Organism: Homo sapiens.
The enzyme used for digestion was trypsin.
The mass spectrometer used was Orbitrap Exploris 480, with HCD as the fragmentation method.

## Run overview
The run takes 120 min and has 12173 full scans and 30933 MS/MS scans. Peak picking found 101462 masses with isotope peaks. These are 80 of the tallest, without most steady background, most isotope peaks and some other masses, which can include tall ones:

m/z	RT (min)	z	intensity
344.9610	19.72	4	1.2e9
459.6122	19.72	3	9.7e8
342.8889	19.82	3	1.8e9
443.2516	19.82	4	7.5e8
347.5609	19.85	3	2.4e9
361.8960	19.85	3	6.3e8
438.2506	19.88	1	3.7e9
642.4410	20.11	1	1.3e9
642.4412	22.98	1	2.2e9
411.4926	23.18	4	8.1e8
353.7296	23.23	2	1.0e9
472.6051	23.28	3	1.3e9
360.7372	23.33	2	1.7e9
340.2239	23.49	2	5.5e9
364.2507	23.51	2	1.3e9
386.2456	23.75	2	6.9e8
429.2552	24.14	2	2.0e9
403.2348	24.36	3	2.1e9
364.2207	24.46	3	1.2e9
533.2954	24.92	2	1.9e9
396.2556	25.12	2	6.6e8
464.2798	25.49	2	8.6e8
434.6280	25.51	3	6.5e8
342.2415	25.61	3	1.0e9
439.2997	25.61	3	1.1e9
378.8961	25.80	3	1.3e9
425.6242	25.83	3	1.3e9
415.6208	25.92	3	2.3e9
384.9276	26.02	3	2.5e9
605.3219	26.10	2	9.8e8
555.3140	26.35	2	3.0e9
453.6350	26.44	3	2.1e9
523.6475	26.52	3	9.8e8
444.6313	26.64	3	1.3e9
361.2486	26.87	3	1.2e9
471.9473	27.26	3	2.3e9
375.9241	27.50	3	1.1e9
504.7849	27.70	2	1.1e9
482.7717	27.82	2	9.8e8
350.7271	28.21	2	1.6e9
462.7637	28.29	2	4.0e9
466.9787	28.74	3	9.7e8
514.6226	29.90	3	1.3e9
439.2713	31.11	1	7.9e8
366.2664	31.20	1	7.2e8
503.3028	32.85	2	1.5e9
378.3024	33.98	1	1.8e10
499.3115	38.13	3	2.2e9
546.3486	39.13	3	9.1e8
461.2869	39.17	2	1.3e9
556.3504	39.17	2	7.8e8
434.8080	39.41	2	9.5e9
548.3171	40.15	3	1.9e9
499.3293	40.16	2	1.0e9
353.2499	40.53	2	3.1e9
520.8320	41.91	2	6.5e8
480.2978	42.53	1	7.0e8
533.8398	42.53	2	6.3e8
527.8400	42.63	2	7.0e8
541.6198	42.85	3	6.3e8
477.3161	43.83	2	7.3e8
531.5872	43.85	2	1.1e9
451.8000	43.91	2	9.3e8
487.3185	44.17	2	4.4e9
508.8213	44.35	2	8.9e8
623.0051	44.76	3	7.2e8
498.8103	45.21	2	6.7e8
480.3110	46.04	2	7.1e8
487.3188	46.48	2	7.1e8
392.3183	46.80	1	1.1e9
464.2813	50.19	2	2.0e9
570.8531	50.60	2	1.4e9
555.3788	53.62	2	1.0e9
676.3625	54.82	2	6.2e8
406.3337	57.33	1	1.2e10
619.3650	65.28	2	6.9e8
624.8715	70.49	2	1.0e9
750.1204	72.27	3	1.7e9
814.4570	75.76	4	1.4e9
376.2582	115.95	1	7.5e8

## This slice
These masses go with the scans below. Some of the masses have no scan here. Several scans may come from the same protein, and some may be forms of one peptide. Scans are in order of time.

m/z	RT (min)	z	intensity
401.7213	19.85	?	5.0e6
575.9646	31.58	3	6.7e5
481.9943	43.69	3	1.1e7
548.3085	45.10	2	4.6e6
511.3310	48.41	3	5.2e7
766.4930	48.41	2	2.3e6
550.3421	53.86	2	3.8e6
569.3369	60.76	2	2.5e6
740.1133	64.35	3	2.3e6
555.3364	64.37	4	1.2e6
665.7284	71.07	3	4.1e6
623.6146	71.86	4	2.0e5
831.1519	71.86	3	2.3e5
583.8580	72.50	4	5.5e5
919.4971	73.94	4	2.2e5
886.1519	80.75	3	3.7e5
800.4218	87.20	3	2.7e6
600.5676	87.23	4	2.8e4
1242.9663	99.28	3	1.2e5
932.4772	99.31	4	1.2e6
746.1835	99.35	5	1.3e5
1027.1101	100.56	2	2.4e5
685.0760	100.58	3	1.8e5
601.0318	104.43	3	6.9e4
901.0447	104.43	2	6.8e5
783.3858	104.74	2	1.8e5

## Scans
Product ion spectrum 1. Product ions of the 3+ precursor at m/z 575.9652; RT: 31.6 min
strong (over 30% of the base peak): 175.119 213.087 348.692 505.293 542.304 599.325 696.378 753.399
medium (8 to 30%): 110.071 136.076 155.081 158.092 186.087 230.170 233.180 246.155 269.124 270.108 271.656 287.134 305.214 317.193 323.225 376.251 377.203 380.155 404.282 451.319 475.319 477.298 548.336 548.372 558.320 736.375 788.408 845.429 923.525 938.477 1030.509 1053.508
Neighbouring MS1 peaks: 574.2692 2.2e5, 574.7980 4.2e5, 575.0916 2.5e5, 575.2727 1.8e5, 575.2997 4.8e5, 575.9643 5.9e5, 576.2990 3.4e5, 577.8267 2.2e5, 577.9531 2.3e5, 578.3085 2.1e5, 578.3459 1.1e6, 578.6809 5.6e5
Peak identities:
* 155.081 = int(GP)
* 158.092 = y1-17
* 175.119 = y1
* 186.087 = int(GQ)
* 213.087 = int(PD)
* 246.155 = y2
* 270.108 = int(PDG)
* 271.656 = y5^2
* 305.214 = intact tag
* 317.193 = y3
* 348.692 = y7^2
* 376.251 = b1
* 377.203 = y8^2
* 477.298 = a2
* 505.293 = b2
* 542.304 = y5
* 548.336 = a3
* 558.320 = b3-18
* 599.325 = y6
* 696.378 = y7
* 736.375 = y8-17
* 753.399 = y8
* 788.408 = b5
* 845.429 = b6
* 938.477 = y10
* 1030.509 = b8
* 1053.508 = y11
What it could be:
* (tmtpro)-AEAPDGQGPGPQAAR (confidence 99%)
Protein: Protein phosphatase 1 regulatory subunit 12C (PPP1R12C, Q9BZL4)

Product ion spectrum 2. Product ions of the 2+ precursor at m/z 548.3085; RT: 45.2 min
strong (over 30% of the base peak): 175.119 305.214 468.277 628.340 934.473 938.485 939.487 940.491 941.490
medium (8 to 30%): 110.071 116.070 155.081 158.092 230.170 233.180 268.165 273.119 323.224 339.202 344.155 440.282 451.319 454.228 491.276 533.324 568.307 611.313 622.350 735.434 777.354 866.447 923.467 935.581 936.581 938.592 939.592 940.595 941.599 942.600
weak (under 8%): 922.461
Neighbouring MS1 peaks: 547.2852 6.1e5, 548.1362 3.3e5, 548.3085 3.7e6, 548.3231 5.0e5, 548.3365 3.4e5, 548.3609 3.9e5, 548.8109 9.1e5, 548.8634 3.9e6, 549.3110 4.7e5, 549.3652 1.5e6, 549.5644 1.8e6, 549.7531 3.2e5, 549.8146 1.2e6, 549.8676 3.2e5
Peak identities:
* 158.092 = y1-17
* 175.119 = y1
* 268.165 = int(PGI)
* 273.119 = y2-17
* 305.214 = intact tag
* 339.202 = int(PGIA)
* 344.155 = y3-17
* 440.282 = a1
* 454.228 = int(PGIAD)
* 468.277 = b1
* 611.313 = y6-17
* 622.350 = b3
* 628.340 = y6
* 735.434 = b4
What it could be:
* (tmtpro)-YPGIADR (confidence 95%)
Protein: Actin, cytoplasmic 2 (ACTG1, P63261) (or a close relative)

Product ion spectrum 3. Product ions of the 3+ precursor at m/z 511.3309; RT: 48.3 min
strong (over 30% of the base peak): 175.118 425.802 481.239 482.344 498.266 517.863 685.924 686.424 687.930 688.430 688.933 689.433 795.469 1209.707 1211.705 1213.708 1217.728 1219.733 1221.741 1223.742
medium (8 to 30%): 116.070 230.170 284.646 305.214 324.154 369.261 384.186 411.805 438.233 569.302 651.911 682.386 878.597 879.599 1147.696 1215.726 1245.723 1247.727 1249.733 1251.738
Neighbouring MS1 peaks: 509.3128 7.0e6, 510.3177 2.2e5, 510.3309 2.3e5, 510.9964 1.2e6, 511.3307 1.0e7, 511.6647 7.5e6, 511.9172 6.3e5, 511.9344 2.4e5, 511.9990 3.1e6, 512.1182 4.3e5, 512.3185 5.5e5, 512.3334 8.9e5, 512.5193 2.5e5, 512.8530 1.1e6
Peak identities:
* 175.118 = y1
* 305.214 = intact tag
* 324.154 = int(PPE)
* 369.261 = b1^2
* 384.186 = y3-17
* 425.802 = b2^2
* 481.239 = y4-17
* 482.344 = b3^2
* 498.266 = y4
* 517.863 = b4^2
* 569.302 = y5
* 682.386 = y6
* 795.469 = y7
What it could be:
* (tmtpro)-K(tmtpro)IIAPPER (confidence 99%)
Protein: Actin, cytoplasmic 2 (ACTG1, P63261) (or a close relative)

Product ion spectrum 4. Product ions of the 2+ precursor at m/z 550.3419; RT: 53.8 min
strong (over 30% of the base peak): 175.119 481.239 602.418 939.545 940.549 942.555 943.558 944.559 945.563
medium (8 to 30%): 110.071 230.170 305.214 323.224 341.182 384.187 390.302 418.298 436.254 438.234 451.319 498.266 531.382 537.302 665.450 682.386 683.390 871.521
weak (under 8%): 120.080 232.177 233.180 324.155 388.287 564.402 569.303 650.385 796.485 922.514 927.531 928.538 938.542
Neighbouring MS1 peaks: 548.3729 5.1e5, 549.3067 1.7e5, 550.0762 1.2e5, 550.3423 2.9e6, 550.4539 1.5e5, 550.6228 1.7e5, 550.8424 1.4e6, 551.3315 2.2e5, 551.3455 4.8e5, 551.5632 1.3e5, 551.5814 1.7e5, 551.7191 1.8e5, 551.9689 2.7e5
Against scan 3, this peptide measures about 432.30 Da lighter. Shared peaks include scan 3's y1, y4, y5 and y6.
Peak identities:
* 175.119 = y1
* 305.214 = intact tag
* 324.155 = int(PPE)
* 384.187 = y3-17
* 390.302 = a1
* 418.298 = b1
* 481.239 = y4-17
* 498.266 = y4
* 531.382 = b2
* 569.303 = y5
* 602.418 = b3
* 682.386 = y6
What it could be:
* (tmtpro)-IIAPPER (confidence 95%)
Protein: Actin, cytoplasmic 2 (ACTG1, P63261) (or a close relative)

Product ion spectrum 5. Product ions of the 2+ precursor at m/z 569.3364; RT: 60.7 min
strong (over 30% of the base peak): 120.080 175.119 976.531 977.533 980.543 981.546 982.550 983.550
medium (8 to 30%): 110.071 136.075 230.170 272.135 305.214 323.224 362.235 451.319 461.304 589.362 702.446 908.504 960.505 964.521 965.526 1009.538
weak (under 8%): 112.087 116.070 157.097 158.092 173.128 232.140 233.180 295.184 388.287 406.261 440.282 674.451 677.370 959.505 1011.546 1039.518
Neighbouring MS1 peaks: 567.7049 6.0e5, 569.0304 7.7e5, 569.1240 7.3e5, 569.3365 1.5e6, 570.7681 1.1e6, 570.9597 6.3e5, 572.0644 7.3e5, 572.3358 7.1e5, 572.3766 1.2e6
Peak identities:
* 112.087 = imm R-17
* 120.080 = imm F
* 158.092 = y1-17
* 175.119 = y1
* 272.135 = y2-17
* 305.214 = intact tag
* 362.235 = b1
* 461.304 = b2
* 589.362 = b3
* 674.451 = a4
* 677.370 = y5
* 702.446 = b4
What it could be:
* (tmtpro)-GVQLFNR (confidence 99%)
Protein: Synaptopodin (SYNPO, Q8N3V7)

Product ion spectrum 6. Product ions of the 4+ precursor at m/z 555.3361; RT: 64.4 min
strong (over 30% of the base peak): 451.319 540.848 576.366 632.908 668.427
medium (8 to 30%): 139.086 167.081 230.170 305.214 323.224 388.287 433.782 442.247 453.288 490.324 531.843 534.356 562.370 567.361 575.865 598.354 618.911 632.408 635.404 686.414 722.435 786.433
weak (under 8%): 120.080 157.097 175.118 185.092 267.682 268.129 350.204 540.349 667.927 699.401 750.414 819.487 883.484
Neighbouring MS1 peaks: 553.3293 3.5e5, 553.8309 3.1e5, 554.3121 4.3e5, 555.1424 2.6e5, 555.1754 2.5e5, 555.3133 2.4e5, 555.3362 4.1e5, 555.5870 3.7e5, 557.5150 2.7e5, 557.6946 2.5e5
Peak identities:
* 157.097 = int(PS-28)
* 167.081 = int(PS-18)
* 185.092 = int(PS)
* 305.214 = intact tag
* 350.204 = y3^2
* 433.782 = b2^2
* 442.247 = y5^2
* 451.319 = y1
* 490.324 = b3^2
* 531.843 = b4-18^2
* 534.356 = y2-64
* 540.848 = b4^2
* 567.361 = b5-18^2
* 576.366 = b5^2
* 598.354 = y2
* 632.908 = b6^2
* 635.404 = y3-64
* 668.427 = b7^2
* 699.401 = y3
* 722.435 = y4-64
* 786.433 = y4
* 819.487 = y5-64
* 883.484 = y5
What it could be:
* (tmtpro)-K(tmtpro)EITALAPSTM(ox)K(tmtpro) (confidence 99%)
Protein: Actin, cytoplasmic 2 (ACTG1, P63261) (or a close relative)

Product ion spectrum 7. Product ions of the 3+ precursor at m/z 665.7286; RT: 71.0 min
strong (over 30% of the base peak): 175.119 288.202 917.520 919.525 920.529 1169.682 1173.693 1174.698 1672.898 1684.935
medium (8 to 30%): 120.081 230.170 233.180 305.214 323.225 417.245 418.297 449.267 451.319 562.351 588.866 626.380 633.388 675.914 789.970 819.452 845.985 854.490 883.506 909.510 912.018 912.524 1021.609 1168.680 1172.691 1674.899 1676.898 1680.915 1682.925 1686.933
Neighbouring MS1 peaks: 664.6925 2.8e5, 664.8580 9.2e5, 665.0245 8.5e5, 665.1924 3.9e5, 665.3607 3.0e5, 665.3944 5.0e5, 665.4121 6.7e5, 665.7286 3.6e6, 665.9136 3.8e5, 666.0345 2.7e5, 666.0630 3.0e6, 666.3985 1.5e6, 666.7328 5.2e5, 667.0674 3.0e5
Peak identities:
* 175.119 = y1
* 288.202 = y2
* 305.214 = intact tag
* 417.245 = y3
* 449.267 = b2
* 562.351 = b3
* 588.866 = y7^2
* 626.380 = b7^2
* 633.388 = b4
* 675.914 = b8^2
* 789.970 = b10^2
* 819.452 = b6
* 845.985 = b11-17^2
* 854.490 = b11^2
What it could be:
* (tmtpro)-GSLAADK(tmtpro)VVEEIR (confidence 99%)
Protein: Peroxisomal multifunctional enzyme type 2 (HSD17B4, P51659)

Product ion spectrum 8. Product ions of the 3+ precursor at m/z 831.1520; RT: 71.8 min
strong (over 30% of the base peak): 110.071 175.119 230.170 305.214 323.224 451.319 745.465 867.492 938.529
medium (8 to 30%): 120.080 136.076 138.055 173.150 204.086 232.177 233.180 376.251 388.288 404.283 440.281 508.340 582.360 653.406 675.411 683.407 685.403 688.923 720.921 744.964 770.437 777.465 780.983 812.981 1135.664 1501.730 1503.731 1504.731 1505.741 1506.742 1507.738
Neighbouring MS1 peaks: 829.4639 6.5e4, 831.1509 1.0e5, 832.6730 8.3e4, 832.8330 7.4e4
Peak identities:
* 305.214 = intact tag
* 451.319 = y1
* 582.360 = y2
* 683.407 = y3
* 685.403 = b6^2
* 720.921 = b7^2
* 770.437 = y4
* 777.465 = b8^2
* 812.981 = b9^2
* 867.492 = y5
* 938.529 = y6
What it could be:
* (tmtpro)-M(ox)QK(tmtpro)E(me)ITALAPSTMK(tmtpro) (confidence 85%)
Protein: Actin, cytoplasmic 2 (ACTG1, P63261) (or a close relative)

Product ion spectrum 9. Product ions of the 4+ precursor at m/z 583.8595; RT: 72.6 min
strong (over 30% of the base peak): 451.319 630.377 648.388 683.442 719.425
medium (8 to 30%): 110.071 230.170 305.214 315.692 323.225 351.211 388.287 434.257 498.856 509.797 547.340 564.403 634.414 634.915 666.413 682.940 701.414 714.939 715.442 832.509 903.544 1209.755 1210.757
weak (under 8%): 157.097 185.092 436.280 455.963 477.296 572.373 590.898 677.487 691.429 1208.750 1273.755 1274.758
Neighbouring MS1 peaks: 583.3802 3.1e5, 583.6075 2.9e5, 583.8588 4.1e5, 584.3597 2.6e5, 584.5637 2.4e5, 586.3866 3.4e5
Peak identities:
* 157.097 = int(PS-28)
* 185.092 = int(PS)
* 305.214 = intact tag
* 434.257 = b1
* 451.319 = y1
* 498.856 = y3^2
* 547.340 = b2
* 564.403 = y2
* 572.373 = y4^2
* 630.377 = b3-18
* 634.414 = y6-64^2
* 634.915 = y6-64^2 iso1
* 648.388 = b3
* 666.413 = y6^2
* 682.940 = y7-64^2
* 683.442 = y7-64^2 iso1
* 691.429 = a4
* 701.414 = b4-18
* 714.939 = y7^2
* 715.442 = y7^2 iso1
* 719.425 = b4
* 832.509 = b5
* 903.544 = b6
What it could be:
* (tmtpro)-EITALAPSTM(ox)K(tmtpro)IK(tmtpro) with an M+1 precursor (confidence 99%)
Protein: Actin, cytoplasmic 2 (ACTG1, P63261) (or a close relative)

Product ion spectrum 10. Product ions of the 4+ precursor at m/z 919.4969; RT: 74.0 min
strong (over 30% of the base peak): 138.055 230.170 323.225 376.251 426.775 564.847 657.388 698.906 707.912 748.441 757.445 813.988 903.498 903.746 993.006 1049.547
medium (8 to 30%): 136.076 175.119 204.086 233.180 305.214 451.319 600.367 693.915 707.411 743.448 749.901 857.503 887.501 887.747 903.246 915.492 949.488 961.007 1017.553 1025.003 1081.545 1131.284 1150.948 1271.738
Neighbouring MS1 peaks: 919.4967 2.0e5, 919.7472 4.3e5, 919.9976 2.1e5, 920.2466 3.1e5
Peak identities:
* 136.076 = imm Y
* 305.214 = intact tag
* 426.775 = b2^2
* 451.319 = y1
* 564.847 = b4^2
* 600.367 = b5^2
* 657.388 = b6^2
* 698.906 = b7-18^2
* 707.912 = b7^2
* 748.441 = b8-18^2
* 749.901 = y10^2
* 757.445 = b8^2
* 813.988 = b9^2
* 857.503 = b10^2
* 903.498 = precursor-64^4
* 903.746 = precursor-64^4 iso1
* 993.006 = y16-64^2
* 1025.003 = y16^2
* 1049.547 = y17-64^2
* 1081.545 = y17^2
* 1271.738 = y9-64
What it could be:
* (tmtpro)-K(tmtpro)DLYANTVLSGGTTM(ox)YPGIADRM(ox)QK(tmtpro) (confidence 90%)
Protein: Actin, cytoplasmic 2 (ACTG1, P63261) (or a close relative)

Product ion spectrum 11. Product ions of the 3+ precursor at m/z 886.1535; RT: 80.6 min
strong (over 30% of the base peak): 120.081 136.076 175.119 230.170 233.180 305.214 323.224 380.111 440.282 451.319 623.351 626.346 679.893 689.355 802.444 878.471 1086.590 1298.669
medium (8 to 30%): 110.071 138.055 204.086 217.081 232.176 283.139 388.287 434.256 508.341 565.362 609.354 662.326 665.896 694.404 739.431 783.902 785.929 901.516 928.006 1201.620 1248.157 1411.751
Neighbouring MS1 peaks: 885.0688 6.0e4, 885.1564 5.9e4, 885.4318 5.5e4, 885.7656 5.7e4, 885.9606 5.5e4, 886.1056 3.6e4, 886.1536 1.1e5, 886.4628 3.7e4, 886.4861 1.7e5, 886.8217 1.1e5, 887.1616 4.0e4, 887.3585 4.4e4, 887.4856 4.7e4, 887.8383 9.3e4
Peak identities:
* 136.076 = imm Y
* 175.119 = y1
* 305.214 = intact tag
* 434.256 = b1
* 623.351 = b5^2
* 679.893 = b6^2
* 689.355 = y6
* 785.929 = b8^2
* 802.444 = y7
* 878.471 = b10^2
* 901.516 = y8
* 928.006 = b11^2
* 1086.590 = y10
* 1201.620 = y11
* 1298.669 = y12
* 1411.751 = y13
What it could be:
* (tmtpro)-EK(tmtpro)SYELPDGQVITIGNER (confidence 99%)
Protein: Actin, cytoplasmic 2 (ACTG1, P63261) (or a close relative)

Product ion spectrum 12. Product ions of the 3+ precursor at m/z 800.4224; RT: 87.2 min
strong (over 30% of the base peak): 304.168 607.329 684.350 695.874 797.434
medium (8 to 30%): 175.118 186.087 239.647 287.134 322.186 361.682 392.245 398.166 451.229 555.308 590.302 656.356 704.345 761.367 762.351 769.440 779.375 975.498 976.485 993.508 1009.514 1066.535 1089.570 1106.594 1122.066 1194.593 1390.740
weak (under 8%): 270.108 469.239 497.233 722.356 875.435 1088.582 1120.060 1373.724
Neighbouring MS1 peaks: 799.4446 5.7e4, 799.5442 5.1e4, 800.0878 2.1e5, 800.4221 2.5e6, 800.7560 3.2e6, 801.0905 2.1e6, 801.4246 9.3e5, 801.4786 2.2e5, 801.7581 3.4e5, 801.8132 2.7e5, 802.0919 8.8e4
Peak identities:
* 175.118 = y1
* 186.087 = int(GQ)
* 239.647 = y3^2
* 270.108 = int(PDG)
* 304.168 = y4^2
* 322.186 = y2
* 361.682 = y5^2
* 392.245 = b1
* 398.166 = int(PDGQ)
* 497.233 = int(PDGQV)
* 555.308 = b2
* 590.302 = y4-17
* 607.329 = y4
* 656.356 = a3
* 684.350 = b3
* 695.874 = y12^2
* 704.345 = y5-18
* 722.356 = y5
* 761.367 = y6-18
* 762.351 = y6-17
* 769.440 = a4
* 779.375 = y6
* 797.434 = b4
* 875.435 = y7-17
* 975.498 = y8-18
* 976.485 = y8-17
* 993.508 = y8
* 1009.514 = b6
* 1066.535 = b7
* 1088.582 = y9-18
* 1089.570 = y9-17
* 1106.594 = y9
* 1194.593 = b8
* 1373.724 = y12-17
* 1390.740 = y12
What it could be:
* (tmtpro)-SYELPDGQVITIGN(deam)ERFR (confidence 99%)
Protein: Actin, cytoplasmic 2 (ACTG1, P63261) (or a close relative)

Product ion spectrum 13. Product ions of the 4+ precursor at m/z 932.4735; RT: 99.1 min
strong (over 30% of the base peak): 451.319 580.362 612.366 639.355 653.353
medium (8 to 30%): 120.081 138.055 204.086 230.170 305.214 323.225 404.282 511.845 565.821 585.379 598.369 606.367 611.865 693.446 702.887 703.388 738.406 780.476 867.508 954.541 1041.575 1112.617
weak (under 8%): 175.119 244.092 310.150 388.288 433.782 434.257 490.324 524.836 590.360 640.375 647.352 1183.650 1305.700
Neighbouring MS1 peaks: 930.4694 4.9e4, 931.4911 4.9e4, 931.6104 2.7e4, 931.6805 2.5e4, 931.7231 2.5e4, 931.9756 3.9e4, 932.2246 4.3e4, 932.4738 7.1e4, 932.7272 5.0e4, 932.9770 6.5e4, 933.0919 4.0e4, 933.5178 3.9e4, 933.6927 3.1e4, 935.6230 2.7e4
Peak identities:
* 120.081 = imm F
* 305.214 = intact tag
* 433.782 = b2^2
* 434.257 = b1
* 451.319 = y1
* 490.324 = b3^2
* 565.821 = b4^2
* 580.362 = y2
* 647.352 = b5^2
* 693.446 = y3
* 780.476 = y4
* 867.508 = y5
* 954.541 = y6
* 1041.575 = y7
* 1112.617 = y8
* 1183.650 = y9
What it could be:
* (tmtpro)-EK(tmtpro)LC(triox)YVALDFEQEM(ox)ATAASSSSLEK(tmtpro) (confidence 90%)
Protein: Actin, cytoplasmic 2 (ACTG1, P63261) (or a close relative)

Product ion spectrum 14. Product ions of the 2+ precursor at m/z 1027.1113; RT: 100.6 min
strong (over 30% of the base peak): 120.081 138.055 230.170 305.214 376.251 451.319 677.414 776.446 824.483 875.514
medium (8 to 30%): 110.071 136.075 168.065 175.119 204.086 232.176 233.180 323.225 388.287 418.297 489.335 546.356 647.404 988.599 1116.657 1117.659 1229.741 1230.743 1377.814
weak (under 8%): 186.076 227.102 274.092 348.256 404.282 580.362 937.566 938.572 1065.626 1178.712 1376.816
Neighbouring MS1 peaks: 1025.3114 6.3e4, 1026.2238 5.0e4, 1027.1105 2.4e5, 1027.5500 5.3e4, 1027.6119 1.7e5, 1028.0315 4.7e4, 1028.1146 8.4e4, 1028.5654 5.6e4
Peak identities:
* 120.081 = imm F
* 227.102 = int(PE)
* 305.214 = intact tag
* 348.256 = a1
* 376.251 = b1
* 451.319 = y1
* 489.335 = b2
* 546.356 = b3
* 580.362 = y2
* 647.404 = b4
* 677.414 = y3
* 776.446 = b5
* 824.483 = y4
* 875.514 = b6
* 937.566 = y5
* 938.572 = y5 iso1
* 988.599 = b7
* 1065.626 = y6
* 1116.657 = b8
* 1117.659 = b8 iso1
* 1178.712 = y7
* 1229.741 = b9
* 1230.743 = b9 iso1
* 1376.816 = b10
What it could be:
* (tmtpro)-ALGTEVIQLFPEK(tmtpro) (confidence 99%)
Protein: Apoptosis-inducing factor 1, mitochondrial (AIFM1, O95831)

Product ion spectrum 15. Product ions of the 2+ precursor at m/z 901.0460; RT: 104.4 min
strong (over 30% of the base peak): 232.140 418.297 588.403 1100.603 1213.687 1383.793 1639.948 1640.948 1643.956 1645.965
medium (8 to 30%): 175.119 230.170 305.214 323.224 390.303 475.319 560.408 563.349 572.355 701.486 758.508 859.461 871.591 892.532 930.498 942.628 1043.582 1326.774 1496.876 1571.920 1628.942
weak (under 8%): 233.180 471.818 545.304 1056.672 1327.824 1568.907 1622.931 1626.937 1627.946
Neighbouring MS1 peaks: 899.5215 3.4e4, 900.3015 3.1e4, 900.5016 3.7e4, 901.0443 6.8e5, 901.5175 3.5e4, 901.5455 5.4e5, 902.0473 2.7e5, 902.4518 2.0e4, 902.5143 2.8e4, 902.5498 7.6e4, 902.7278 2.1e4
Peak identities:
* 175.119 = y1
* 232.140 = y2
* 305.214 = intact tag
* 390.303 = a1
* 418.297 = b1
* 475.319 = b2
* 545.304 = y5
* 560.408 = a3
* 588.403 = b3
* 701.486 = b4
* 758.508 = b5
* 859.461 = y8
* 871.591 = b6
* 892.532 = precursor-17^2
* 930.498 = y9
* 942.628 = b7
* 1043.582 = y10
* 1056.672 = b8
* 1100.603 = y11
* 1213.687 = y12
* 1326.774 = y13
* 1327.824 = b11
* 1383.793 = y14
What it could be:
* (tmtpro)-LGLLGLANSLAIEGR (confidence 99%)
Protein: Peroxisomal multifunctional enzyme type 2 (HSD17B4, P51659)

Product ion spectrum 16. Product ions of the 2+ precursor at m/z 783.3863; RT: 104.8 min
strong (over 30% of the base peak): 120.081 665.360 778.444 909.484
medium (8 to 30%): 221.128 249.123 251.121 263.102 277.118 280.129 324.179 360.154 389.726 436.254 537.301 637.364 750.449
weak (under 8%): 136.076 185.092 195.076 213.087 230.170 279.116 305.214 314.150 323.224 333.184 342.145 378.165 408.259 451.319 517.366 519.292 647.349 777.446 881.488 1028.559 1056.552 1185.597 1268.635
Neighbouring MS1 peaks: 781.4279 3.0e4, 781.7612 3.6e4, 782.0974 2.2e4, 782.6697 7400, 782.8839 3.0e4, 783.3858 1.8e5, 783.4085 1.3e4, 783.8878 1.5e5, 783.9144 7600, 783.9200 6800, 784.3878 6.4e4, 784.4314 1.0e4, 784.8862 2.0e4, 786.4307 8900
Peak identities:
* 120.081 = imm F
* 221.128 = int(TF-28)
* 249.123 = int(TF)
* 251.121 = int(MF-28)
* 263.102 = y2-17
* 277.118 = int(FE)
* 279.116 = int(MF)
* 280.129 = y2
* 305.214 = intact tag
* 360.154 = int(FET-18)
* 378.165 = int(FET)
* 408.259 = a1
* 436.254 = b1
* 519.292 = b2-18
* 537.301 = b2
* 637.364 = a3
* 647.349 = b3-18
* 665.360 = b3
* 750.449 = a4
* 778.444 = b4
* 881.488 = a5
* 909.484 = b5
* 1028.559 = a6
* 1056.552 = b6
* 1185.597 = b7
* 1268.635 = b8-18
What it could be:
* (tmtpro)-MTQIMFETFN (confidence 99%)
Protein: Actin, cytoplasmic 2 (ACTG1, P63261) (or a close relative)

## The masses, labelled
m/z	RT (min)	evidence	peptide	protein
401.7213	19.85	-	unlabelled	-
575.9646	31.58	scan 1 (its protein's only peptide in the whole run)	(tmtpro)-AEAPDGQGPGPQAAR	PPP1R12C (rests on one peptide)
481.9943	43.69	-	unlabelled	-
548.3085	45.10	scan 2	(tmtpro)-YPGIADR	ACTG1 (or a close relative)
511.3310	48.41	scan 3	(tmtpro)-K(tmtpro)IIAPPER	ACTG1 (or a close relative)
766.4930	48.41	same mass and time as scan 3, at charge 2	(tmtpro)-K(tmtpro)IIAPPER	ACTG1 (or a close relative)
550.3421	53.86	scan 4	(tmtpro)-IIAPPER	ACTG1 (or a close relative)
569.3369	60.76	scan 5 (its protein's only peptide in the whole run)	(tmtpro)-GVQLFNR	SYNPO (rests on one peptide)
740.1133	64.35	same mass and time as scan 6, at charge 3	(tmtpro)-K(tmtpro)EITALAPSTM(ox)K(tmtpro)	ACTG1 (or a close relative)
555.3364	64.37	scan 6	(tmtpro)-K(tmtpro)EITALAPSTM(ox)K(tmtpro)	ACTG1 (or a close relative)
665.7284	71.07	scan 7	(tmtpro)-GSLAADK(tmtpro)VVEEIR	HSD17B4
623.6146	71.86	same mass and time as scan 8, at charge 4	(tmtpro)-M(ox)QK(tmtpro)E(me)ITALAPSTMK(tmtpro)	ACTG1 (or a close relative)
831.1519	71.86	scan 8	(tmtpro)-M(ox)QK(tmtpro)E(me)ITALAPSTMK(tmtpro)	ACTG1 (or a close relative)
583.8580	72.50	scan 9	(tmtpro)-EITALAPSTM(ox)K(tmtpro)IK(tmtpro) with an M+1 precursor	ACTG1 (or a close relative)
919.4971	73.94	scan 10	(tmtpro)-K(tmtpro)DLYANTVLSGGTTM(ox)YPGIADRM(ox)QK(tmtpro)	ACTG1 (or a close relative)
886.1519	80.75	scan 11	(tmtpro)-EK(tmtpro)SYELPDGQVITIGNER	ACTG1 (or a close relative)
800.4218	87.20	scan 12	(tmtpro)-SYELPDGQVITIGN(deam)ERFR	ACTG1 (or a close relative)
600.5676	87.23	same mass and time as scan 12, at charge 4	(tmtpro)-SYELPDGQVITIGN(deam)ERFR	ACTG1 (or a close relative)
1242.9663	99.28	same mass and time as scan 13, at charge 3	(tmtpro)-EK(tmtpro)LC(triox)YVALDFEQEM(ox)ATAASSSSLEK(tmtpro)	ACTG1 (or a close relative)
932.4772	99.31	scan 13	(tmtpro)-EK(tmtpro)LC(triox)YVALDFEQEM(ox)ATAASSSSLEK(tmtpro)	ACTG1 (or a close relative)
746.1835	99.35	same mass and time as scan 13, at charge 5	(tmtpro)-EK(tmtpro)LC(triox)YVALDFEQEM(ox)ATAASSSSLEK(tmtpro)	ACTG1 (or a close relative)
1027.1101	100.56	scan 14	(tmtpro)-ALGTEVIQLFPEK(tmtpro)	AIFM1
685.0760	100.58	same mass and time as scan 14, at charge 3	(tmtpro)-ALGTEVIQLFPEK(tmtpro)	AIFM1
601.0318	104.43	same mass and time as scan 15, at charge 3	(tmtpro)-LGLLGLANSLAIEGR	HSD17B4
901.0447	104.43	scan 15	(tmtpro)-LGLLGLANSLAIEGR	HSD17B4
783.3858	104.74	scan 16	(tmtpro)-MTQIMFETFN	ACTG1 (or a close relative)

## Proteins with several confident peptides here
- Scans 2, 3, 4, 6, 8, 9, 10, 11, 12, 13 and 16: 11 peptides of Actin, cytoplasmic 2 (ACTG1, P63261). These scans cover residues 119-128, 214-256 and 291-335 of its 375 residues. Each could also come from a close relative.
- Scans 7 and 15: 2 peptides of Peroxisomal multifunctional enzyme type 2 (HSD17B4, P51659). These scans cover residues 51-63 and 169-183 of its 736 residues.